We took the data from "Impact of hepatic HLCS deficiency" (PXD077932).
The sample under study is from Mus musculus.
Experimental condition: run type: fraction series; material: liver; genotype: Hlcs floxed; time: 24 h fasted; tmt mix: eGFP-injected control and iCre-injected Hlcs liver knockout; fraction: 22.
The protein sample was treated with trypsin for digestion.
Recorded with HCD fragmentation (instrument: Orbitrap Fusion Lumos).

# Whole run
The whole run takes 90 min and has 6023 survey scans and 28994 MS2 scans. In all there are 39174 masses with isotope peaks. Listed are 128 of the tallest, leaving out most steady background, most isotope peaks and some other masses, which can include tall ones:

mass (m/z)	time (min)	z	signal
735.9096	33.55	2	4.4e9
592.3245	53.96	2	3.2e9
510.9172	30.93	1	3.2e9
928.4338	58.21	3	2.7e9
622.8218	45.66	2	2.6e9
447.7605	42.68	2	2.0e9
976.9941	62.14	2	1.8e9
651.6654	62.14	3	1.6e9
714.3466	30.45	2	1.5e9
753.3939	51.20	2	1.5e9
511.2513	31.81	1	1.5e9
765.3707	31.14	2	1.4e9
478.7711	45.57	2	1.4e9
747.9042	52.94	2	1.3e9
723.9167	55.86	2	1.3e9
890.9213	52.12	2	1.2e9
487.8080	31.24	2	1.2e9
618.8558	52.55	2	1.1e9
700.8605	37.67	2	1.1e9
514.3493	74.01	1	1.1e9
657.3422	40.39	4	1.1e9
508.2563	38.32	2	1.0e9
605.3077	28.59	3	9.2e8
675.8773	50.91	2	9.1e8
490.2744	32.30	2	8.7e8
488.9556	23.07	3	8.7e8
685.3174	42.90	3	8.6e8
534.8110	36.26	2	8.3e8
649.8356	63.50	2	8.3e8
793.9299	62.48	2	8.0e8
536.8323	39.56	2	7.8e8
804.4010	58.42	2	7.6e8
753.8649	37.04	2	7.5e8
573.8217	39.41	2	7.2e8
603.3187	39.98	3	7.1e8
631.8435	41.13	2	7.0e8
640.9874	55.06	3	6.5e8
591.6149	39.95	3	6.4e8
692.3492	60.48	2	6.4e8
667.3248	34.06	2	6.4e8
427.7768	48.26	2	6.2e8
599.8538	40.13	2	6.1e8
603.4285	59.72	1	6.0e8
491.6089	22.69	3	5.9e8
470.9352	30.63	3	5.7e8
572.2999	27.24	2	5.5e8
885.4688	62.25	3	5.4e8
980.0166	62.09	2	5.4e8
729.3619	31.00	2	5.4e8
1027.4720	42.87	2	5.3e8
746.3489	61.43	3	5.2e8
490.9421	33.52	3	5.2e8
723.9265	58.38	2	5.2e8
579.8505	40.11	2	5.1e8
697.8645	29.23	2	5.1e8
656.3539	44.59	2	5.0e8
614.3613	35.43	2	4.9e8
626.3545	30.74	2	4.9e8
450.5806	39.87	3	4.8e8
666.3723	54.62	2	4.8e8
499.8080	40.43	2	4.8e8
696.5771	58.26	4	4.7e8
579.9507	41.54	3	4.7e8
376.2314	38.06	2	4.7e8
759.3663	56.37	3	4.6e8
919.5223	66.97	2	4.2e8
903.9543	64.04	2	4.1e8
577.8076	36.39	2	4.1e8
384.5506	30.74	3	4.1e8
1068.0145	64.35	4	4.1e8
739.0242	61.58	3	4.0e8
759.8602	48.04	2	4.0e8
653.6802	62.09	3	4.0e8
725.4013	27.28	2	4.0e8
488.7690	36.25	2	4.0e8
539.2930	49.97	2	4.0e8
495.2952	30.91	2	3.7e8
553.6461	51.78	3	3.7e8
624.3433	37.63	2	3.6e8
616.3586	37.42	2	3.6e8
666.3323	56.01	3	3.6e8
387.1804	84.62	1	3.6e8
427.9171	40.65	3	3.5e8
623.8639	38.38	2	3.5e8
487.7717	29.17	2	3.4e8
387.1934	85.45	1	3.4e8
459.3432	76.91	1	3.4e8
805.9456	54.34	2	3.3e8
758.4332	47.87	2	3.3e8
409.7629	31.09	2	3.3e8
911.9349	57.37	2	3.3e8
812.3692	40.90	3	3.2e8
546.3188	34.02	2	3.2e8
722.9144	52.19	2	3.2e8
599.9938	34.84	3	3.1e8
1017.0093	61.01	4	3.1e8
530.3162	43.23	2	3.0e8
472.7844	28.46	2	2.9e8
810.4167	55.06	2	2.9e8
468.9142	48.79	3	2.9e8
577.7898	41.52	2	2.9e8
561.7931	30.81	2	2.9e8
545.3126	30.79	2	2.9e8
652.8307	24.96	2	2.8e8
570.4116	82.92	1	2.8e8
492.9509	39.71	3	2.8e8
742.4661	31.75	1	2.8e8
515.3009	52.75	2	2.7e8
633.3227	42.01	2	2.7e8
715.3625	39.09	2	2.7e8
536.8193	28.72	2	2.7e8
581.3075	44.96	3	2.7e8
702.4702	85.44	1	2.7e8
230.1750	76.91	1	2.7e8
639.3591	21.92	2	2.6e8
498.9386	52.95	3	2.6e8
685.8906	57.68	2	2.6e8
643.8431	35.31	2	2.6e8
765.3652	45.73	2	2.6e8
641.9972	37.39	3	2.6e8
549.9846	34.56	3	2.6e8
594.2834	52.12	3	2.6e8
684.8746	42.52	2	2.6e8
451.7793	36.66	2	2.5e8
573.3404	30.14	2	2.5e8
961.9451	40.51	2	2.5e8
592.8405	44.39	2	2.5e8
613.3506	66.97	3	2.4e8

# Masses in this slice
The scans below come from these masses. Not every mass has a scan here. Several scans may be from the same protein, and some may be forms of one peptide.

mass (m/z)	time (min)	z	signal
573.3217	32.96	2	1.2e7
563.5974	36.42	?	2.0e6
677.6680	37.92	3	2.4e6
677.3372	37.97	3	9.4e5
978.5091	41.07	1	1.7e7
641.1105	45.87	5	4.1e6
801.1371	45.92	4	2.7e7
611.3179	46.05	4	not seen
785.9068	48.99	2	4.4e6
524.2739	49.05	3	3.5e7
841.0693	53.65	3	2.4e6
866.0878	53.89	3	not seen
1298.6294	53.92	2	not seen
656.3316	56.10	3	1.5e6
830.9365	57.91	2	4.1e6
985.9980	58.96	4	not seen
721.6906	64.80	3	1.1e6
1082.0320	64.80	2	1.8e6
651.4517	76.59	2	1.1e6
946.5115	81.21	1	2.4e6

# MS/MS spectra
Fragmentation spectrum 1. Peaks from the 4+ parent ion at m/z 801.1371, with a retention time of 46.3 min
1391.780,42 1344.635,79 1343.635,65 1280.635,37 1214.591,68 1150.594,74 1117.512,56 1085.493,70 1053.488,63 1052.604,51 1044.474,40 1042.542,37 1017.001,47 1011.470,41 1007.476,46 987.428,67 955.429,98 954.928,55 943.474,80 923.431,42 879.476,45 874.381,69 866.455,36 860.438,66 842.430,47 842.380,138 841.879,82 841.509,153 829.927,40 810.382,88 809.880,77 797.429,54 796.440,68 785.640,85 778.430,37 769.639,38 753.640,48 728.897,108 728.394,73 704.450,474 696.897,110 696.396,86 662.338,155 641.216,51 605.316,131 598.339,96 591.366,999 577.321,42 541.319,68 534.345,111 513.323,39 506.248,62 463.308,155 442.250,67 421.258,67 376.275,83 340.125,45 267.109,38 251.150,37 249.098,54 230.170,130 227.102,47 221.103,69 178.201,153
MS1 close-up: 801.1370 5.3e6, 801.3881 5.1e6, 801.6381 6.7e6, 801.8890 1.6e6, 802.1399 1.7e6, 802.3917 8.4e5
Ion assignments: 376.275 is y1 +K[+229.1629], 463.308 is y2 +S, 534.345 is y3 +A, 591.366 is y4 +G, 704.450 is y5 +L, 841.509 is y6 +H, 421.258 is y6^2, 506.248 is b2 +[+229.1629]-M[+15.9949]E, 605.316 is b3 +V, 662.338 is b4 +G, 860.438 is b6 +PT, 598.339 is y9-H2O^2, 442.250 is b2-CH4SO, 541.319 is b3-CH4SO, 796.440 is b6-CH4SO, 842.430 is b6-H2O, 577.321 is a3, 227.102 is PE internal, 249.098 is EH-H2O internal, 251.150 is HL internal, 267.109 is EH internal, 340.125 is HSD internal, 230.170 is intact tag
Candidate peptides: {"[+229.1629]-M[+15.9949]EVGPTM[+31.9898]VGDEHSDPELMQHLGASK[+229.1629]": "uncertain, 40%"}
Source protein: GTP cyclohydrolase 1 feedback regulatory protein (Gchfr, P99025), if the peptide is right

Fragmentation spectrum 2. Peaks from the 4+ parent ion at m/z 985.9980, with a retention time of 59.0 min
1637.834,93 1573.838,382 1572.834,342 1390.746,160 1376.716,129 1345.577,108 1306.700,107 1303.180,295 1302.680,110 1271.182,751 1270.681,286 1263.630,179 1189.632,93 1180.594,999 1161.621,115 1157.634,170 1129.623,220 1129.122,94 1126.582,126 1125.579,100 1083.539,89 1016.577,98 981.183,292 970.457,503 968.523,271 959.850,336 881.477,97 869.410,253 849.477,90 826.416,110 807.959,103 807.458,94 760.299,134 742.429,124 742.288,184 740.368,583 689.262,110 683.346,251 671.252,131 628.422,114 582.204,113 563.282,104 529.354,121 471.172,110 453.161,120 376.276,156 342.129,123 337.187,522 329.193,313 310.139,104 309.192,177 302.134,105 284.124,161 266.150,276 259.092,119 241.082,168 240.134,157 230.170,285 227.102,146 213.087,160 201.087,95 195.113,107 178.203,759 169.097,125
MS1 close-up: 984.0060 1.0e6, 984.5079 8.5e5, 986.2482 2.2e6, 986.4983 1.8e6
Ion assignments: 329.193 is y3 +GPR, 683.346 is y7, 740.368 is y8 +G, 869.410 is y9 +E, 970.457 is y10 +T, 1083.539 is y11 +L, 1180.594 is y12 +P, 1189.632 is y21^2, 1302.680 is y23^2 +PE, 259.092 is b2 +EE, 689.262 is b6, 760.299 is b7 +A, 1263.630 is y13-CH4SO, 1376.716 is y14-CH4SO, 1572.834 is y16-CH4SO, 1157.634 is y21-CH4SO^2, 1270.681 is y23-CH4SO^2, 241.082 is b2-H2O, 471.172 is b4-H2O, 671.252 is b6-H2O, 742.288 is b7-H2O, 240.134 is PAA internal, 266.150 is APP internal, 284.124 is PEG internal, 302.134 is TEA internal, 337.187 is APPA internal, 563.282 is PPAAPE internal, 230.170 is intact tag, 1271.182 is y23-CH4SO^2 13C, 1303.180 is y23^2 13C, 1573.838 is y16-CH4SO 13C
Candidate peptides: {"EEETEAAIGAPPAAPEGPETK[+229.1629]PVLM[+15.9949]PLTEGPGAEGPR": "favoured, 80%"}
Source protein: Transcription intermediary factor 1-beta (Trim28, Q62318), if the peptide is right

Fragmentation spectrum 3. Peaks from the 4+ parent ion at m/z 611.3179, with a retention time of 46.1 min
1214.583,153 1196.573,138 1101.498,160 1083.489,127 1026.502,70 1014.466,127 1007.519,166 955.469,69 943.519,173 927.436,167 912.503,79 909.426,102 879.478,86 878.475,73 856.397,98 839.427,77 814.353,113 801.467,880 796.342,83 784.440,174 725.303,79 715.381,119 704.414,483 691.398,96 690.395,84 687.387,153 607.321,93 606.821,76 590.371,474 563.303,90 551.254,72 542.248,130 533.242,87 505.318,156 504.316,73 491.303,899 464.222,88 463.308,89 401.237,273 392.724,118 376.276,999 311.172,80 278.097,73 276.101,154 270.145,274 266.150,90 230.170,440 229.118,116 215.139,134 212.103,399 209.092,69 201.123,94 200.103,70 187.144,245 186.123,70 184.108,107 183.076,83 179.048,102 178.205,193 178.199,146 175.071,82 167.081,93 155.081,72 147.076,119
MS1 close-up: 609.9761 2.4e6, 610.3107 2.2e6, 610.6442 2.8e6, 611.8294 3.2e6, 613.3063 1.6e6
Ion assignments: 376.276 is y1 +K[+229.1629], 491.303 is y2 +D, 590.371 is y3 +V, 704.414 is y4 +N, 801.467 is y5 +P, 401.237 is y5^2, 175.071 is b2 +SS, 1014.466 is b10, 1101.498 is b11 +S, 551.254 is b11^2, 1214.583 is b12 +L, 687.387 is y4-NH3, 784.440 is y5-NH3, 392.724 is y5-NH3^2, 912.503 is y6-NH3, 270.145 is b3-H2O, 1083.489 is b11-H2O, 542.248 is b11-H2O^2, 1196.573 is b12-H2O, 147.076 is a2, 606.821 is precursor-H2O^4, 184.108 is PN-CO internal, 200.103 is AQ internal, 201.123 is SL internal, 212.103 is PN internal, 229.118 is VE internal, 311.172 is PNV internal, 230.170 is intact tag
Candidate peptides: {"SSLATM[+15.9949]AHAQSLVEAQPNVDK[+229.1629]": "probable, 85%"}
Source protein: 2-oxoglutarate dehydrogenase complex component E1 (Ogdh, Q60597)

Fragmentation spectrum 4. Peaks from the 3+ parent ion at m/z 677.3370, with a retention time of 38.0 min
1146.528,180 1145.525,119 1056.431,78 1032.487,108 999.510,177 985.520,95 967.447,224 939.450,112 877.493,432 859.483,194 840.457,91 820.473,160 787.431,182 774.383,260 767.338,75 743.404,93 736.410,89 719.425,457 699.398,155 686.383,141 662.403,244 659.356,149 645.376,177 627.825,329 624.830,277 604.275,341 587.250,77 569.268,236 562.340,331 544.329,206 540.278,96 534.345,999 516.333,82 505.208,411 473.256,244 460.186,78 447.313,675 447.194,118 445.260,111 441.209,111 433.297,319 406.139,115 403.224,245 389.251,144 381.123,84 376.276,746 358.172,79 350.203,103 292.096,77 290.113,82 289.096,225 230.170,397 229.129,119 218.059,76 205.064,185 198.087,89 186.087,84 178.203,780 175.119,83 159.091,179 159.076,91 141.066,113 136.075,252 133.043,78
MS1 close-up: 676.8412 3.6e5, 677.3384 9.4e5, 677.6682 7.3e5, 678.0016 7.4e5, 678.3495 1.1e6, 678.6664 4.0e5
Ion assignments: 376.276 is y1 +K[+229.1629], 433.297 is y2 +G, 562.340 is y3 +E, 699.398 is y4 +H, 350.203 is y4^2, 445.260 is b3 +[+229.1629]-SAG, 544.329 is b4 +V, 659.356 is b5 +D, 774.383 is b6 +D, 1145.525 is b9 +QEN, 516.333 is a4, 159.091 is imm W, 230.170 is intact tag
Candidate peptides: {"[+229.1629]-SAGVDDQENWHEGK[+229.1629]": "secure, 99%"}
Source protein: Cytosol aminopeptidase (Lap3, Q9CPY7)

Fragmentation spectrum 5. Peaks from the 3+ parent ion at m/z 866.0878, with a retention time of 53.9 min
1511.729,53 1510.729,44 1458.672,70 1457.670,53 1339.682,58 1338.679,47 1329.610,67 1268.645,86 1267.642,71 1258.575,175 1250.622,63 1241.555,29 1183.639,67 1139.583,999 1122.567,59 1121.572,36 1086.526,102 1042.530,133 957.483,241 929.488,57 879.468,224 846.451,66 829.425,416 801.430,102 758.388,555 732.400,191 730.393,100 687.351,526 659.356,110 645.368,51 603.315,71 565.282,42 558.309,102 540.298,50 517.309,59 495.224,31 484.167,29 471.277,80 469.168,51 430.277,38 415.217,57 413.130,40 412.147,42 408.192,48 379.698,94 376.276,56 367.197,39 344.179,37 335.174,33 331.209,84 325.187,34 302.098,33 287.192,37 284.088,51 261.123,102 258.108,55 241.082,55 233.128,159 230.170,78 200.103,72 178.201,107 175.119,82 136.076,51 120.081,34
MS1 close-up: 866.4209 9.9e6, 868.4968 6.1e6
Ion assignments: 175.119 is y1 +R, 331.209 is y3 +GV, 430.277 is y4 +V, 517.309 is y5 +S, 645.368 is y6 +Q, 732.400 is y7 +S, 879.468 is y8 +F, 1042.530 is y9 +Y, 1139.583 is y10 +P, 1267.642 is y11 +Q, 1338.679 is y12 +A, 1510.729 is y14 +GD, 287.192 is b1 +[+229.1629]-G, 471.277 is b3 +PS, 558.309 is b4 +S, 687.351 is b5 +E, 758.388 is b6 +A, 829.425 is b7 +A, 957.483 is b8 +Q, 1086.526 is b9 +E, 1258.575 is b11 +GD, 1329.610 is b12 +A, 1457.670 is b13 +Q, 1121.572 is y10-H2O, 1122.567 is y10-NH3, 1250.622 is y11-NH3, 540.298 is b4-H2O, 1241.555 is b11-NH3, 659.356 is a5, 730.393 is a6, 801.430 is a7, 929.488 is a8, 200.103 is AQ internal, 233.128 is PY-CO internal, 258.108 is QE internal, 261.123 is PY internal, 284.088 is EGD-H2O internal, 302.098 is EGD internal, 408.192 is PYF internal, 495.224 is PYFS internal, 120.081 is imm F, 136.076 is imm Y, 230.170 is intact tag, 1268.645 is y11 13C, 1339.682 is y12 13C, 1458.672 is b13 13C, 1511.729 is y14 13C
Candidate peptides: {"[+229.1629]-GPSSEAAQEGDAQPYFSQSVGVR": "secure, 99%"}
Source protein: Protein transport protein Sec16A (Sec16a, E9QAT4)

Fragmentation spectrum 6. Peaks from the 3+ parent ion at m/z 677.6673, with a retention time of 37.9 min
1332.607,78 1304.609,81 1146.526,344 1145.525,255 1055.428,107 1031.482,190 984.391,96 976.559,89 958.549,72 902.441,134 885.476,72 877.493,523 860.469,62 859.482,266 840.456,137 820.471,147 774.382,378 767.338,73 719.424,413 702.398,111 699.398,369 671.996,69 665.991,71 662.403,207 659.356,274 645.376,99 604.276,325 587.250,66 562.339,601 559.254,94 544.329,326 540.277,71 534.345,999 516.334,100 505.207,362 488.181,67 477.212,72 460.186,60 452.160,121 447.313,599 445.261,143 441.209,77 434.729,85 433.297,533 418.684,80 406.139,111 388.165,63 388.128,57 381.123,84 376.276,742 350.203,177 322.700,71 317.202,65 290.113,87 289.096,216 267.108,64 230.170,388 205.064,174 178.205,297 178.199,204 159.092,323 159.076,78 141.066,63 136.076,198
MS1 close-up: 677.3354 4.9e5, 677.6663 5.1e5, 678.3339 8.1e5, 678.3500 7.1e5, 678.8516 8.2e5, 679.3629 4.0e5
Compared with scan 4, the neutral mass is about 0.99 Da heavier. Shared peaks include that scan's b4, b5, b6, y1, y2, y3, y4 and y4^2.
Ion assignments: 376.276 is y1 +K[+229.1629], 433.297 is y2 +G, 562.339 is y3 +E, 699.398 is y4 +H, 350.203 is y4^2, 885.476 is y5 +W, 317.202 is b1 +[+229.1629]-S, 445.261 is b3 +AG, 544.329 is b4 +V, 659.356 is b5 +D, 774.382 is b6 +D, 902.441 is b7 +Q, 1031.482 is b8 +E, 434.729 is y5-NH3^2, 516.334 is a4, 671.996 is precursor-NH3^3, 159.092 is imm W, 230.170 is intact tag
Candidate peptides: {"[+229.1629]-SAGVDDQEN[+0.9840]WHEGK[+229.1629]": "favoured, 75%", "[+229.1629]-SAGVDDQENWHEGK[+229.1629] selected as M+1": "outside chance, 20%"}
Source protein: Cytosol aminopeptidase (Lap3, Q9CPY7)

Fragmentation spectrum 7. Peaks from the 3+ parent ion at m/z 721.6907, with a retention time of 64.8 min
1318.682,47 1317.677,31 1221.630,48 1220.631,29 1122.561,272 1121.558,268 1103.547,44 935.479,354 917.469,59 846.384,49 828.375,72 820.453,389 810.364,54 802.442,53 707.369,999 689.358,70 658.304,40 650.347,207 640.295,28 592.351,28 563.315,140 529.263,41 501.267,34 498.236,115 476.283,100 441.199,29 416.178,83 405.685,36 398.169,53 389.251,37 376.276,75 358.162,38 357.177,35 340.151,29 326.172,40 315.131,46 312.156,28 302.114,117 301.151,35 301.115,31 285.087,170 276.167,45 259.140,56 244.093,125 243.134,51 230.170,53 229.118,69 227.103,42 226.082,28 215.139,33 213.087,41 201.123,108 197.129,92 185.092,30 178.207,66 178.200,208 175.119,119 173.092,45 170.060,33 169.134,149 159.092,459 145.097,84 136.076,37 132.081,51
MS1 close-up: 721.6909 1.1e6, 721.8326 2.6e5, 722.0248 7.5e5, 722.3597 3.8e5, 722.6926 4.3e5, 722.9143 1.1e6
Ion assignments: 175.119 is y1 +R, 276.167 is y2 +T, 389.251 is y3 +L, 476.283 is y4 +S, 563.315 is y5 +S, 650.347 is y6 +S, 707.369 is y7 +G, 820.453 is y8 +L, 935.479 is y9 +D, 1121.558 is y10 +W, 1220.631 is y11 +V, 1317.677 is y12 +P, 173.092 is b2 +TA, 301.151 is b3 +Q, 416.178 is b4 +D, 529.263 is b5 +L, 658.304 is b6 +E, 846.384 is b8 +TS, 259.140 is y2-NH3, 689.358 is y7-H2O, 802.442 is y8-H2O, 917.469 is y9-H2O, 1103.547 is y10-H2O, 398.169 is b4-H2O, 640.295 is b6-H2O, 828.375 is b8-H2O, 145.097 is a2, 501.267 is a5, 169.134 is PV-CO internal, 185.092 is SP internal, 197.129 is PV internal, 201.123 is SL internal, 215.139 is LT internal, 229.118 is DL internal, 243.134 is LE internal, 244.093 is QD internal, 302.114 is WD internal, 315.131 is AQD internal, 340.151 is DLE-H2O internal, 357.177 is QDL internal, 358.162 is DLE internal, 498.236 is PVWD internal, 159.092 is imm W, 1122.561 is y10 13C, 1318.682 is y12 13C
Candidate peptides: {"TAQDLETSPVWDLGSSSLTR": "secure, 99%"}
Source protein: Protein transport protein Sec16A (Sec16a, E9QAT4)

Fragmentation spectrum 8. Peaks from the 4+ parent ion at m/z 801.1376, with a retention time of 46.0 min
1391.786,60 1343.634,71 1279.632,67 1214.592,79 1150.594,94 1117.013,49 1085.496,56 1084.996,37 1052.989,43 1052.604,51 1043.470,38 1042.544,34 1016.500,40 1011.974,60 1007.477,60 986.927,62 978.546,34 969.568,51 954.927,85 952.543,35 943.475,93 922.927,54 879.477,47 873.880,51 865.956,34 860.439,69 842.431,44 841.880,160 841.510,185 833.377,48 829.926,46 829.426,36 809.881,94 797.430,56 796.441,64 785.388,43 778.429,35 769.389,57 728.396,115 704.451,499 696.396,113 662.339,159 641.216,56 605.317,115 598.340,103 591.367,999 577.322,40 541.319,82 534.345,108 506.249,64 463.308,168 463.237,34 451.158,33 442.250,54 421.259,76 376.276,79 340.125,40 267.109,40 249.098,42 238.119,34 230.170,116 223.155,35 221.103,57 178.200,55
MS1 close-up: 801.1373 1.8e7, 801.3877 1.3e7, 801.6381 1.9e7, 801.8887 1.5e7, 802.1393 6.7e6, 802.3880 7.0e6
Ion assignments: 376.276 is y1 +K[+229.1629], 463.308 is y2 +S, 534.345 is y3 +A, 591.367 is y4 +G, 704.451 is y5 +L, 841.510 is y6 +H, 421.259 is y6^2, 969.568 is y7 +Q, 506.249 is b2 +[+229.1629]-M[+15.9949]E, 605.317 is b3 +V, 662.339 is b4 +G, 860.439 is b6 +PT, 223.155 is y2-H2O^2, 952.543 is y7-NH3, 598.340 is y9-H2O^2, 442.250 is b2-CH4SO, 541.319 is b3-CH4SO, 796.441 is b6-CH4SO, 842.431 is b6-H2O, 577.322 is a3, 249.098 is EH-H2O internal, 267.109 is EH internal, 340.125 is HSD internal, 230.170 is intact tag
Candidate peptides: {"[+229.1629]-M[+15.9949]EVGPTM[+31.9898]VGDEHSDPELMQHLGASK[+229.1629]": "probable, 85%"}
Source protein: GTP cyclohydrolase 1 feedback regulatory protein (Gchfr, P99025)

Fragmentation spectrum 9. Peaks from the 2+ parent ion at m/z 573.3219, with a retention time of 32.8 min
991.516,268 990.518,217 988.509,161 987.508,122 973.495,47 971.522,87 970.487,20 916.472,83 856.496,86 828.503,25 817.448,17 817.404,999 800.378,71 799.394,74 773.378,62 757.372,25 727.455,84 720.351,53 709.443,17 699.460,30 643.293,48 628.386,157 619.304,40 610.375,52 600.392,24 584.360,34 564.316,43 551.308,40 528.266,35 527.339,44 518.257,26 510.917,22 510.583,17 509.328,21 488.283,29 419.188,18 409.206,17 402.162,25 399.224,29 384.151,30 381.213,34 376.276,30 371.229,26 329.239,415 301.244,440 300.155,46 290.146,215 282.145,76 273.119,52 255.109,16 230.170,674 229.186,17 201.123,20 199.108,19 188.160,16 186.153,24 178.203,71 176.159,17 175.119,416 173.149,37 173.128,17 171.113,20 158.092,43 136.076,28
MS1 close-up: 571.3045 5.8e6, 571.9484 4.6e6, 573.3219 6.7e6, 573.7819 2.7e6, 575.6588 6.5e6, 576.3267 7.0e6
Ion assignments: 175.119 is y1 +R, 290.146 is y2 +D, 419.188 is y3 +E, 518.257 is y4 +V, 619.304 is y5 +T, 720.351 is y6 +T, 817.404 is y7 +P, 409.206 is y7^2, 329.239 is b1 +[+229.1629]-V, 527.339 is b3 +PT, 628.386 is b4 +T, 727.455 is b5 +V, 856.496 is b6 +E, 971.522 is b7 +D, 158.092 is y1-NH3, 273.119 is y2-NH3, 402.162 is y3-NH3, 799.394 is y7-H2O, 800.378 is y7-NH3, 509.328 is b3-H2O, 610.375 is b4-H2O, 709.443 is b5-H2O, 301.244 is a1, 600.392 is a4, 699.460 is a5, 828.503 is a6, 564.316 is precursor-H2O^2, 171.113 is PT-CO internal, 173.128 is TV-CO internal, 199.108 is PT internal, 201.123 is TV internal, 282.145 is PTT-H2O internal, 300.155 is PTT internal, 399.224 is PTTV internal, 528.266 is PTTVE internal, 643.293 is PTTVED internal, 230.170 is intact tag
Candidate peptides: {"[+229.1629]-VPTTVEDR": "secure, 99%"}
Source protein: Golgi reassembly-stacking protein 2 (Gorasp2, Q99JX3)

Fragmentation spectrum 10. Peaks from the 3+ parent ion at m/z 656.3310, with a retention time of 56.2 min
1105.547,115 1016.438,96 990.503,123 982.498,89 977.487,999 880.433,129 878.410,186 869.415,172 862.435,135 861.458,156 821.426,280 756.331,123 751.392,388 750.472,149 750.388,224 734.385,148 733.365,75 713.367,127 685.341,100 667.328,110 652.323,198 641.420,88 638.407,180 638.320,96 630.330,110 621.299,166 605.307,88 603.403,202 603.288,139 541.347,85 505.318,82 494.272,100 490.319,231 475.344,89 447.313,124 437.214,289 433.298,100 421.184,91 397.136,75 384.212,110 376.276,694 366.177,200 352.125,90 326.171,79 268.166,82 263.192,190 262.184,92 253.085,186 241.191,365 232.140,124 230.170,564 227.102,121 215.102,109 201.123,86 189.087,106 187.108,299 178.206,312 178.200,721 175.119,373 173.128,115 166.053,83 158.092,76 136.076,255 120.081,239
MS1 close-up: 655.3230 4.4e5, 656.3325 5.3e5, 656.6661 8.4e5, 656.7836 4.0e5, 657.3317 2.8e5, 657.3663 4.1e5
Ion assignments: 175.119 is y1 +R, 861.458 is y7, 990.503 is y8 +E, 630.330 is b4, 878.410 is b6 +TM[+15.9949], 977.487 is b7 +V, 158.092 is y1-NH3, 713.367 is b5-H2O, 230.170 is intact tag
Candidate peptides: {"[+229.1629]-GVEDTM[+15.9949]VETIALC[+57.0215]QR": "probable, 90%"}
Source protein: Vacuolar protein sorting-associated protein 8 homolog (Vps8, Q0P5W1)

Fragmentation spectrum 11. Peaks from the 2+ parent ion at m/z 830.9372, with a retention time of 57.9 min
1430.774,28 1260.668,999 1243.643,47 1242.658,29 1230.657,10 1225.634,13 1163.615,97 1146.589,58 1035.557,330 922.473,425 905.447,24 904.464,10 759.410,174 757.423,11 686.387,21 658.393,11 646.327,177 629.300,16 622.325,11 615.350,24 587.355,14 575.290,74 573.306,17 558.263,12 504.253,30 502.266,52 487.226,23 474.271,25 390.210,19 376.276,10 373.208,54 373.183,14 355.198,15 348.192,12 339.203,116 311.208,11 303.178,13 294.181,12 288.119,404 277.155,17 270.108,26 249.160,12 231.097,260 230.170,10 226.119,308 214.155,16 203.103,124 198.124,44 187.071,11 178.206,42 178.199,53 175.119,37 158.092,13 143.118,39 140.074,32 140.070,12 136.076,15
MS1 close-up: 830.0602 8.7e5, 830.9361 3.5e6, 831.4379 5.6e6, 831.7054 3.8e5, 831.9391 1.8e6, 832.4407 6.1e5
Ion assignments: 175.119 is y1 +R, 303.178 is y3 +GA, 390.210 is y4 +S, 504.253 is y5 +N, 575.290 is y6 +A, 646.327 is y7 +A, 759.410 is y8 +L, 922.473 is y9 +Y, 1035.557 is y10 +I, 1163.615 is y11 +Q, 1260.668 is y12 +P, 1430.774 is y14 +GI, 231.097 is b2 +TE, 288.119 is b3 +G, 158.092 is y1-NH3, 373.183 is y4-NH3, 487.226 is y5-NH3, 558.263 is y6-NH3, 629.300 is y7-NH3, 904.464 is y9-H2O, 905.447 is y9-NH3, 1146.589 is y11-NH3, 573.306 is y11-H2O^2, 1242.658 is y12-H2O, 1243.643 is y12-NH3, 622.325 is y12-NH3^2, 270.108 is b3-H2O, 203.103 is a2, 187.071 is EG internal, 198.124 is PQ-CO internal, 226.119 is PQ internal, 249.160 is IY-CO internal, 277.155 is IY internal, 339.203 is IPQ internal, 348.192 is YLA internal, 502.266 is PQIY internal, 615.350 is PQIYL internal, 686.387 is PQIYLA internal, 136.076 is imm Y
Candidate peptides: {"TEGIPQIYLAANSGAR": "secure, 99%"}
Source protein: Acetyl-CoA carboxylase 2 (Acacb, E9Q4Z2)

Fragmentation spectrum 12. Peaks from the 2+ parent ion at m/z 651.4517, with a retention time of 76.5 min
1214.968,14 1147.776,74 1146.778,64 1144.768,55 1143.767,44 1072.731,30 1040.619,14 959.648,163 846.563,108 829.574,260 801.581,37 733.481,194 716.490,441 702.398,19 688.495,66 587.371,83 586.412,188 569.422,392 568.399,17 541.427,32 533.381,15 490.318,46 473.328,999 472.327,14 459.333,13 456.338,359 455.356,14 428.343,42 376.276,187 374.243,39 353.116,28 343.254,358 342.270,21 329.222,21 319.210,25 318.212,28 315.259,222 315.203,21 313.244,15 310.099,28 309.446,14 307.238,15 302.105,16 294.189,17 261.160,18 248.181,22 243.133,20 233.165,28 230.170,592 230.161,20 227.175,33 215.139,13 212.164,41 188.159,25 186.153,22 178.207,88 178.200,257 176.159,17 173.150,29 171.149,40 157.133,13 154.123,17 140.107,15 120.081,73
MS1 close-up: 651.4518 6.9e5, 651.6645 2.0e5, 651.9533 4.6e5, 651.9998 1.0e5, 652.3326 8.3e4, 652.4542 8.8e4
Ion assignments: nothing assigned
Candidate peptides: unidentified

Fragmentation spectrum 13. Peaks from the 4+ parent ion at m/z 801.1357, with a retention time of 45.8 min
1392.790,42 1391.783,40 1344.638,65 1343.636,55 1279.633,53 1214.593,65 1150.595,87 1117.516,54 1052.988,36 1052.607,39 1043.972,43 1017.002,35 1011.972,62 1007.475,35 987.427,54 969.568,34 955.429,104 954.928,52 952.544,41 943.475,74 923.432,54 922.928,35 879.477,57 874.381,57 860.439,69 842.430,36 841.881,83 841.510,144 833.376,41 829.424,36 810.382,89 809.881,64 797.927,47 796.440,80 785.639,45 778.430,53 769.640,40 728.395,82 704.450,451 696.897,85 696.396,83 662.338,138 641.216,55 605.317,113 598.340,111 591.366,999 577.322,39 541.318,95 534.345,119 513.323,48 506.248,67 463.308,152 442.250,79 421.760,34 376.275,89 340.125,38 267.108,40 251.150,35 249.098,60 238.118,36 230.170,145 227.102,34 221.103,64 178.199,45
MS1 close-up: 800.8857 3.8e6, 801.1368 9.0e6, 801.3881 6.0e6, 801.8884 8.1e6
Ion assignments: 376.275 is y1 +K[+229.1629], 463.308 is y2 +S, 534.345 is y3 +A, 591.366 is y4 +G, 704.450 is y5 +L, 841.510 is y6 +H, 969.568 is y7 +Q, 728.395 is y11^2, 829.424 is y13^2 +SD, 1007.475 is b7, 952.544 is y7-NH3, 1052.607 is y8-CH4SO, 1391.783 is y11-CH4SO, 696.396 is y11-CH4SO^2, 227.102 is PE internal, 249.098 is EH-H2O internal, 251.150 is HL internal, 267.108 is EH internal, 340.125 is HSD internal, 230.170 is intact tag, 696.897 is y11-CH4SO^2 13C, 1392.790 is y11-CH4SO 13C
Candidate peptides: {"[+229.1629]-M[+31.9898]EVGPTMVGDEHSDPELM[+15.9949]QHLGASK[+229.1629]": "outside chance, 25%", "[+229.1629]-MEVGPTM[+31.9898]VGDEHSDPELM[+15.9949]QHLGASK[+229.1629]": "outside chance, 10%"}
Source protein: GTP cyclohydrolase 1 feedback regulatory protein (Gchfr, P99025), if the peptide is right

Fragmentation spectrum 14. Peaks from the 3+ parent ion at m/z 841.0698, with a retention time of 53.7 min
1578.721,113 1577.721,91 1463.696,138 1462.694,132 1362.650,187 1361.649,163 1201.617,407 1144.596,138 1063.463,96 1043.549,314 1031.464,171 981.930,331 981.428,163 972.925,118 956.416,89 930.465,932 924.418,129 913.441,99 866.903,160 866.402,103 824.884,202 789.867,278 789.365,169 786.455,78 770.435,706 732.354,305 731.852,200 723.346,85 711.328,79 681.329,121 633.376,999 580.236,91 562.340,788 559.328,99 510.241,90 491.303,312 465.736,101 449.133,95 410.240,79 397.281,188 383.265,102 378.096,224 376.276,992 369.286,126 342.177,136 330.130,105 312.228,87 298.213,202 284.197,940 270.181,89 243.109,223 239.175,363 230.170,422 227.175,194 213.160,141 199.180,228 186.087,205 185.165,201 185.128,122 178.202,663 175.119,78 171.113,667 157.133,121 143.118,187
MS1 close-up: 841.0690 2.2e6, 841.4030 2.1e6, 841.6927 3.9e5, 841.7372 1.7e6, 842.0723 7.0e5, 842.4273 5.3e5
Ion assignments: 376.276 is y1 +K[+229.1629], 491.303 is y2 +D, 562.340 is y3 +A, 633.376 is y4 +A, 770.435 is y5 +H, 930.465 is y6 +C[+57.0215], 465.736 is y6^2, 1043.549 is y7 +I, 1144.596 is y8 +T, 1201.617 is y9 +G, 1361.649 is y10 +C[+57.0215], 681.329 is y10^2, 1462.694 is y11 +T, 731.852 is y11^2, 1577.721 is y12 +D, 789.365 is y12^2, 824.884 is y13^2 +A, 171.113 is b2 +VA, 284.197 is b3 +I, 397.281 is b4 +L, 913.441 is y6-NH3, 143.118 is a2, 369.286 is a4, 157.133 is AI-CO internal, 185.128 is AI internal, 185.165 is LV-CO internal, 199.180 is IL-CO internal, 213.160 is LV internal, 227.175 is IL internal, 298.213 is AIL internal, 330.130 is VDD internal, 378.096 is DDM[+15.9949] internal, 449.133 is DDM[+15.9949]A internal, 230.170 is intact tag, 732.354 is y11^2 13C, 789.867 is y12^2 13C, 1362.650 is y10 13C, 1463.696 is y11 13C, 1578.721 is y12 13C
Candidate peptides: {"VAILVDDM[+15.9949]ADTC[+57.0215]GTIC[+57.0215]HAADK[+229.1629]": "secure, 99%"}
Source protein: Ribose-phosphate pyrophosphokinase 2 (Prps2, Q9CS42) (or a close relative)

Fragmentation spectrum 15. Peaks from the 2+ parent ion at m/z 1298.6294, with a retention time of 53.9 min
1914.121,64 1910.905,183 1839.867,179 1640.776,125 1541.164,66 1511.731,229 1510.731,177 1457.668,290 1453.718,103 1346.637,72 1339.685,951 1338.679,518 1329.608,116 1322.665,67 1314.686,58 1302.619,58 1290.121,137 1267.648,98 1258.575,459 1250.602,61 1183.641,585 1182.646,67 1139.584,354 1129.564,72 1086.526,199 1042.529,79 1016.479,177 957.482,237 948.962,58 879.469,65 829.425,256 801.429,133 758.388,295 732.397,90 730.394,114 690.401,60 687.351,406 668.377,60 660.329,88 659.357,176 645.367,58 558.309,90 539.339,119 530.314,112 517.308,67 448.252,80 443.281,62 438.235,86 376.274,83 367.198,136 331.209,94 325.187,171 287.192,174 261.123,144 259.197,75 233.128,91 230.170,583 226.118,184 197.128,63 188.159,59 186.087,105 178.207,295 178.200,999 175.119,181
Same neutral mass as scan 5, in a different charge state and at about the same time. The peaks in common include scan 5's y6, y7, y8, y9, y10, y11, y12 and y14.
Ion assignments: 175.119 is y1 +R, 331.209 is y3 +GV, 517.308 is y5 +SV, 645.367 is y6 +Q, 732.397 is y7 +S, 879.469 is y8 +F, 1042.529 is y9 +Y, 1139.584 is y10 +P, 1267.648 is y11 +Q, 1338.679 is y12 +A, 1453.718 is y13 +D, 1510.731 is y14 +G, 287.192 is b1 +[+229.1629]-G, 558.309 is b4 +PSS, 687.351 is b5 +E, 758.388 is b6 +A, 829.425 is b7 +A, 957.482 is b8 +Q, 1086.526 is b9 +E, 1258.575 is b11 +GD, 1329.608 is b12 +A, 1457.668 is b13 +Q, 259.197 is a1, 443.281 is a3, 530.314 is a4, 659.357 is a5, 730.394 is a6, 801.429 is a7, 1290.121 is precursor-NH3^2, 226.118 is QP internal, 233.128 is PY-CO internal, 261.123 is PY internal, 230.170 is intact tag, 1511.731 is y14 13C
Candidate peptides: {"[+229.1629]-GPSSEAAQEGDAQPYFSQSVGVR": "secure, 99%"}
Source protein: Protein transport protein Sec16A (Sec16a, E9QAT4)

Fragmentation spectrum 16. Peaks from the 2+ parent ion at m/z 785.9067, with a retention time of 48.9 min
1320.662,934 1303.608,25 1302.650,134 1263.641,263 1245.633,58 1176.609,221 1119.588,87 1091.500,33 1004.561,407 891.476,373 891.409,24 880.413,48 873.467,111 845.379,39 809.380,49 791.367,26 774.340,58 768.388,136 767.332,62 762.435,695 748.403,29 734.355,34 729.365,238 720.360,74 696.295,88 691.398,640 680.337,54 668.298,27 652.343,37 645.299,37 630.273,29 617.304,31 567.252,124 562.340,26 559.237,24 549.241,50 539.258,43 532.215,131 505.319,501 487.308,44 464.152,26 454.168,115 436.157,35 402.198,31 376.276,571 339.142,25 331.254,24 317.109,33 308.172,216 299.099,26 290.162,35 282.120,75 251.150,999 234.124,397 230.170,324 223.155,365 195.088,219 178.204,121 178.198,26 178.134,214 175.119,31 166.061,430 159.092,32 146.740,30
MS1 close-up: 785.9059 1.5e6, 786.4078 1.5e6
Ion assignments: 376.276 is y1 +K[+229.1629], 505.319 is y2 +E, 691.398 is y3 +W, 762.435 is y4 +A, 891.476 is y5 +E, 1004.561 is y6 +L, 1119.588 is y7 +D, 1176.609 is y8 +G, 1263.641 is y9 +S, 1320.662 is y10 +G, 729.365 is y11^2 +H, 251.150 is b2 +LH, 308.172 is b3 +G, 567.252 is b6 +SGD, 680.337 is b7 +L, 809.380 is b8 +E, 880.413 is b9 +A, 487.308 is y2-H2O, 873.467 is y5-H2O, 1245.633 is y9-H2O, 1302.650 is y10-H2O, 720.360 is y11-H2O^2, 290.162 is b3-H2O, 549.241 is b6-H2O, 791.367 is b8-H2O, 223.155 is a2, 539.258 is a6, 652.343 is a7, 195.088 is HG internal, 282.120 is HGS internal, 317.109 is GSGD internal, 339.142 is HGSG internal, 159.092 is imm W, 230.170 is intact tag
Candidate peptides: {"LHGSGDLEAWEK[+229.1629]": "secure, 99%"}
Source protein: Cytosol aminopeptidase (Lap3, Q9CPY7)

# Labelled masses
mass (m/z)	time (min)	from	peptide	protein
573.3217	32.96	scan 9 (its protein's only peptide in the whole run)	[+229.1629]-VPTTVEDR	Gorasp2 (rests on one peptide)
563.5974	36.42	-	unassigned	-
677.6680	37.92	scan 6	[+229.1629]-SAGVDDQEN[+0.9840]WHEGK[+229.1629] (uncertain)	Lap3
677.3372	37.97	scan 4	[+229.1629]-SAGVDDQENWHEGK[+229.1629]	Lap3
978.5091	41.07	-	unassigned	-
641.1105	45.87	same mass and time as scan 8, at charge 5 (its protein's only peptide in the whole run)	[+229.1629]-M[+15.9949]EVGPTM[+31.9898]VGDEHSDPELMQHLGASK[+229.1629]	Gchfr (rests on one peptide)
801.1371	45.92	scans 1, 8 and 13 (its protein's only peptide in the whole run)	[+229.1629]-M[+15.9949]EVGPTM[+31.9898]VGDEHSDPELMQHLGASK[+229.1629]	Gchfr (rests on one peptide)
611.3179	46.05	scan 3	SSLATM[+15.9949]AHAQSLVEAQPNVDK[+229.1629]	Ogdh
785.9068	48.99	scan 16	LHGSGDLEAWEK[+229.1629]	Lap3
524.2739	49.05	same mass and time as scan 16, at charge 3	LHGSGDLEAWEK[+229.1629]	Lap3
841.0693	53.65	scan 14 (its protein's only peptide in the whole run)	VAILVDDM[+15.9949]ADTC[+57.0215]GTIC[+57.0215]HAADK[+229.1629]	Prps2 (or a close relative) (rests on one peptide)
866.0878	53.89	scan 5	[+229.1629]-GPSSEAAQEGDAQPYFSQSVGVR	Sec16a
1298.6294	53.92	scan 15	[+229.1629]-GPSSEAAQEGDAQPYFSQSVGVR	Sec16a
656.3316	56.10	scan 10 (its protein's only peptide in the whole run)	[+229.1629]-GVEDTM[+15.9949]VETIALC[+57.0215]QR	Vps8 (rests on one peptide)
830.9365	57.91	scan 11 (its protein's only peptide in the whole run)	TEGIPQIYLAANSGAR	Acacb (rests on one peptide)
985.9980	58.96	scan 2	EEETEAAIGAPPAAPEGPETK[+229.1629]PVLM[+15.9949]PLTEGPGAEGPR (uncertain)	Trim28, if the peptide is right
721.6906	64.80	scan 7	TAQDLETSPVWDLGSSSLTR	Sec16a
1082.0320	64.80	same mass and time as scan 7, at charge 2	TAQDLETSPVWDLGSSSLTR	Sec16a
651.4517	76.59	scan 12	unassigned	-
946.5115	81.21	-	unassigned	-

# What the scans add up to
- Scans 4, 6 and 16: 2 peptides of Cytosol aminopeptidase (Lap3, Q9CPY7). These scans cover residues 105-118 and 177-188 of its 519 residues.
- Scans 5, 7 and 15: 2 peptides of Protein transport protein Sec16A (Sec16a, E9QAT4). These scans cover residues 419-441 and 2079-2098 of its 2357 residues.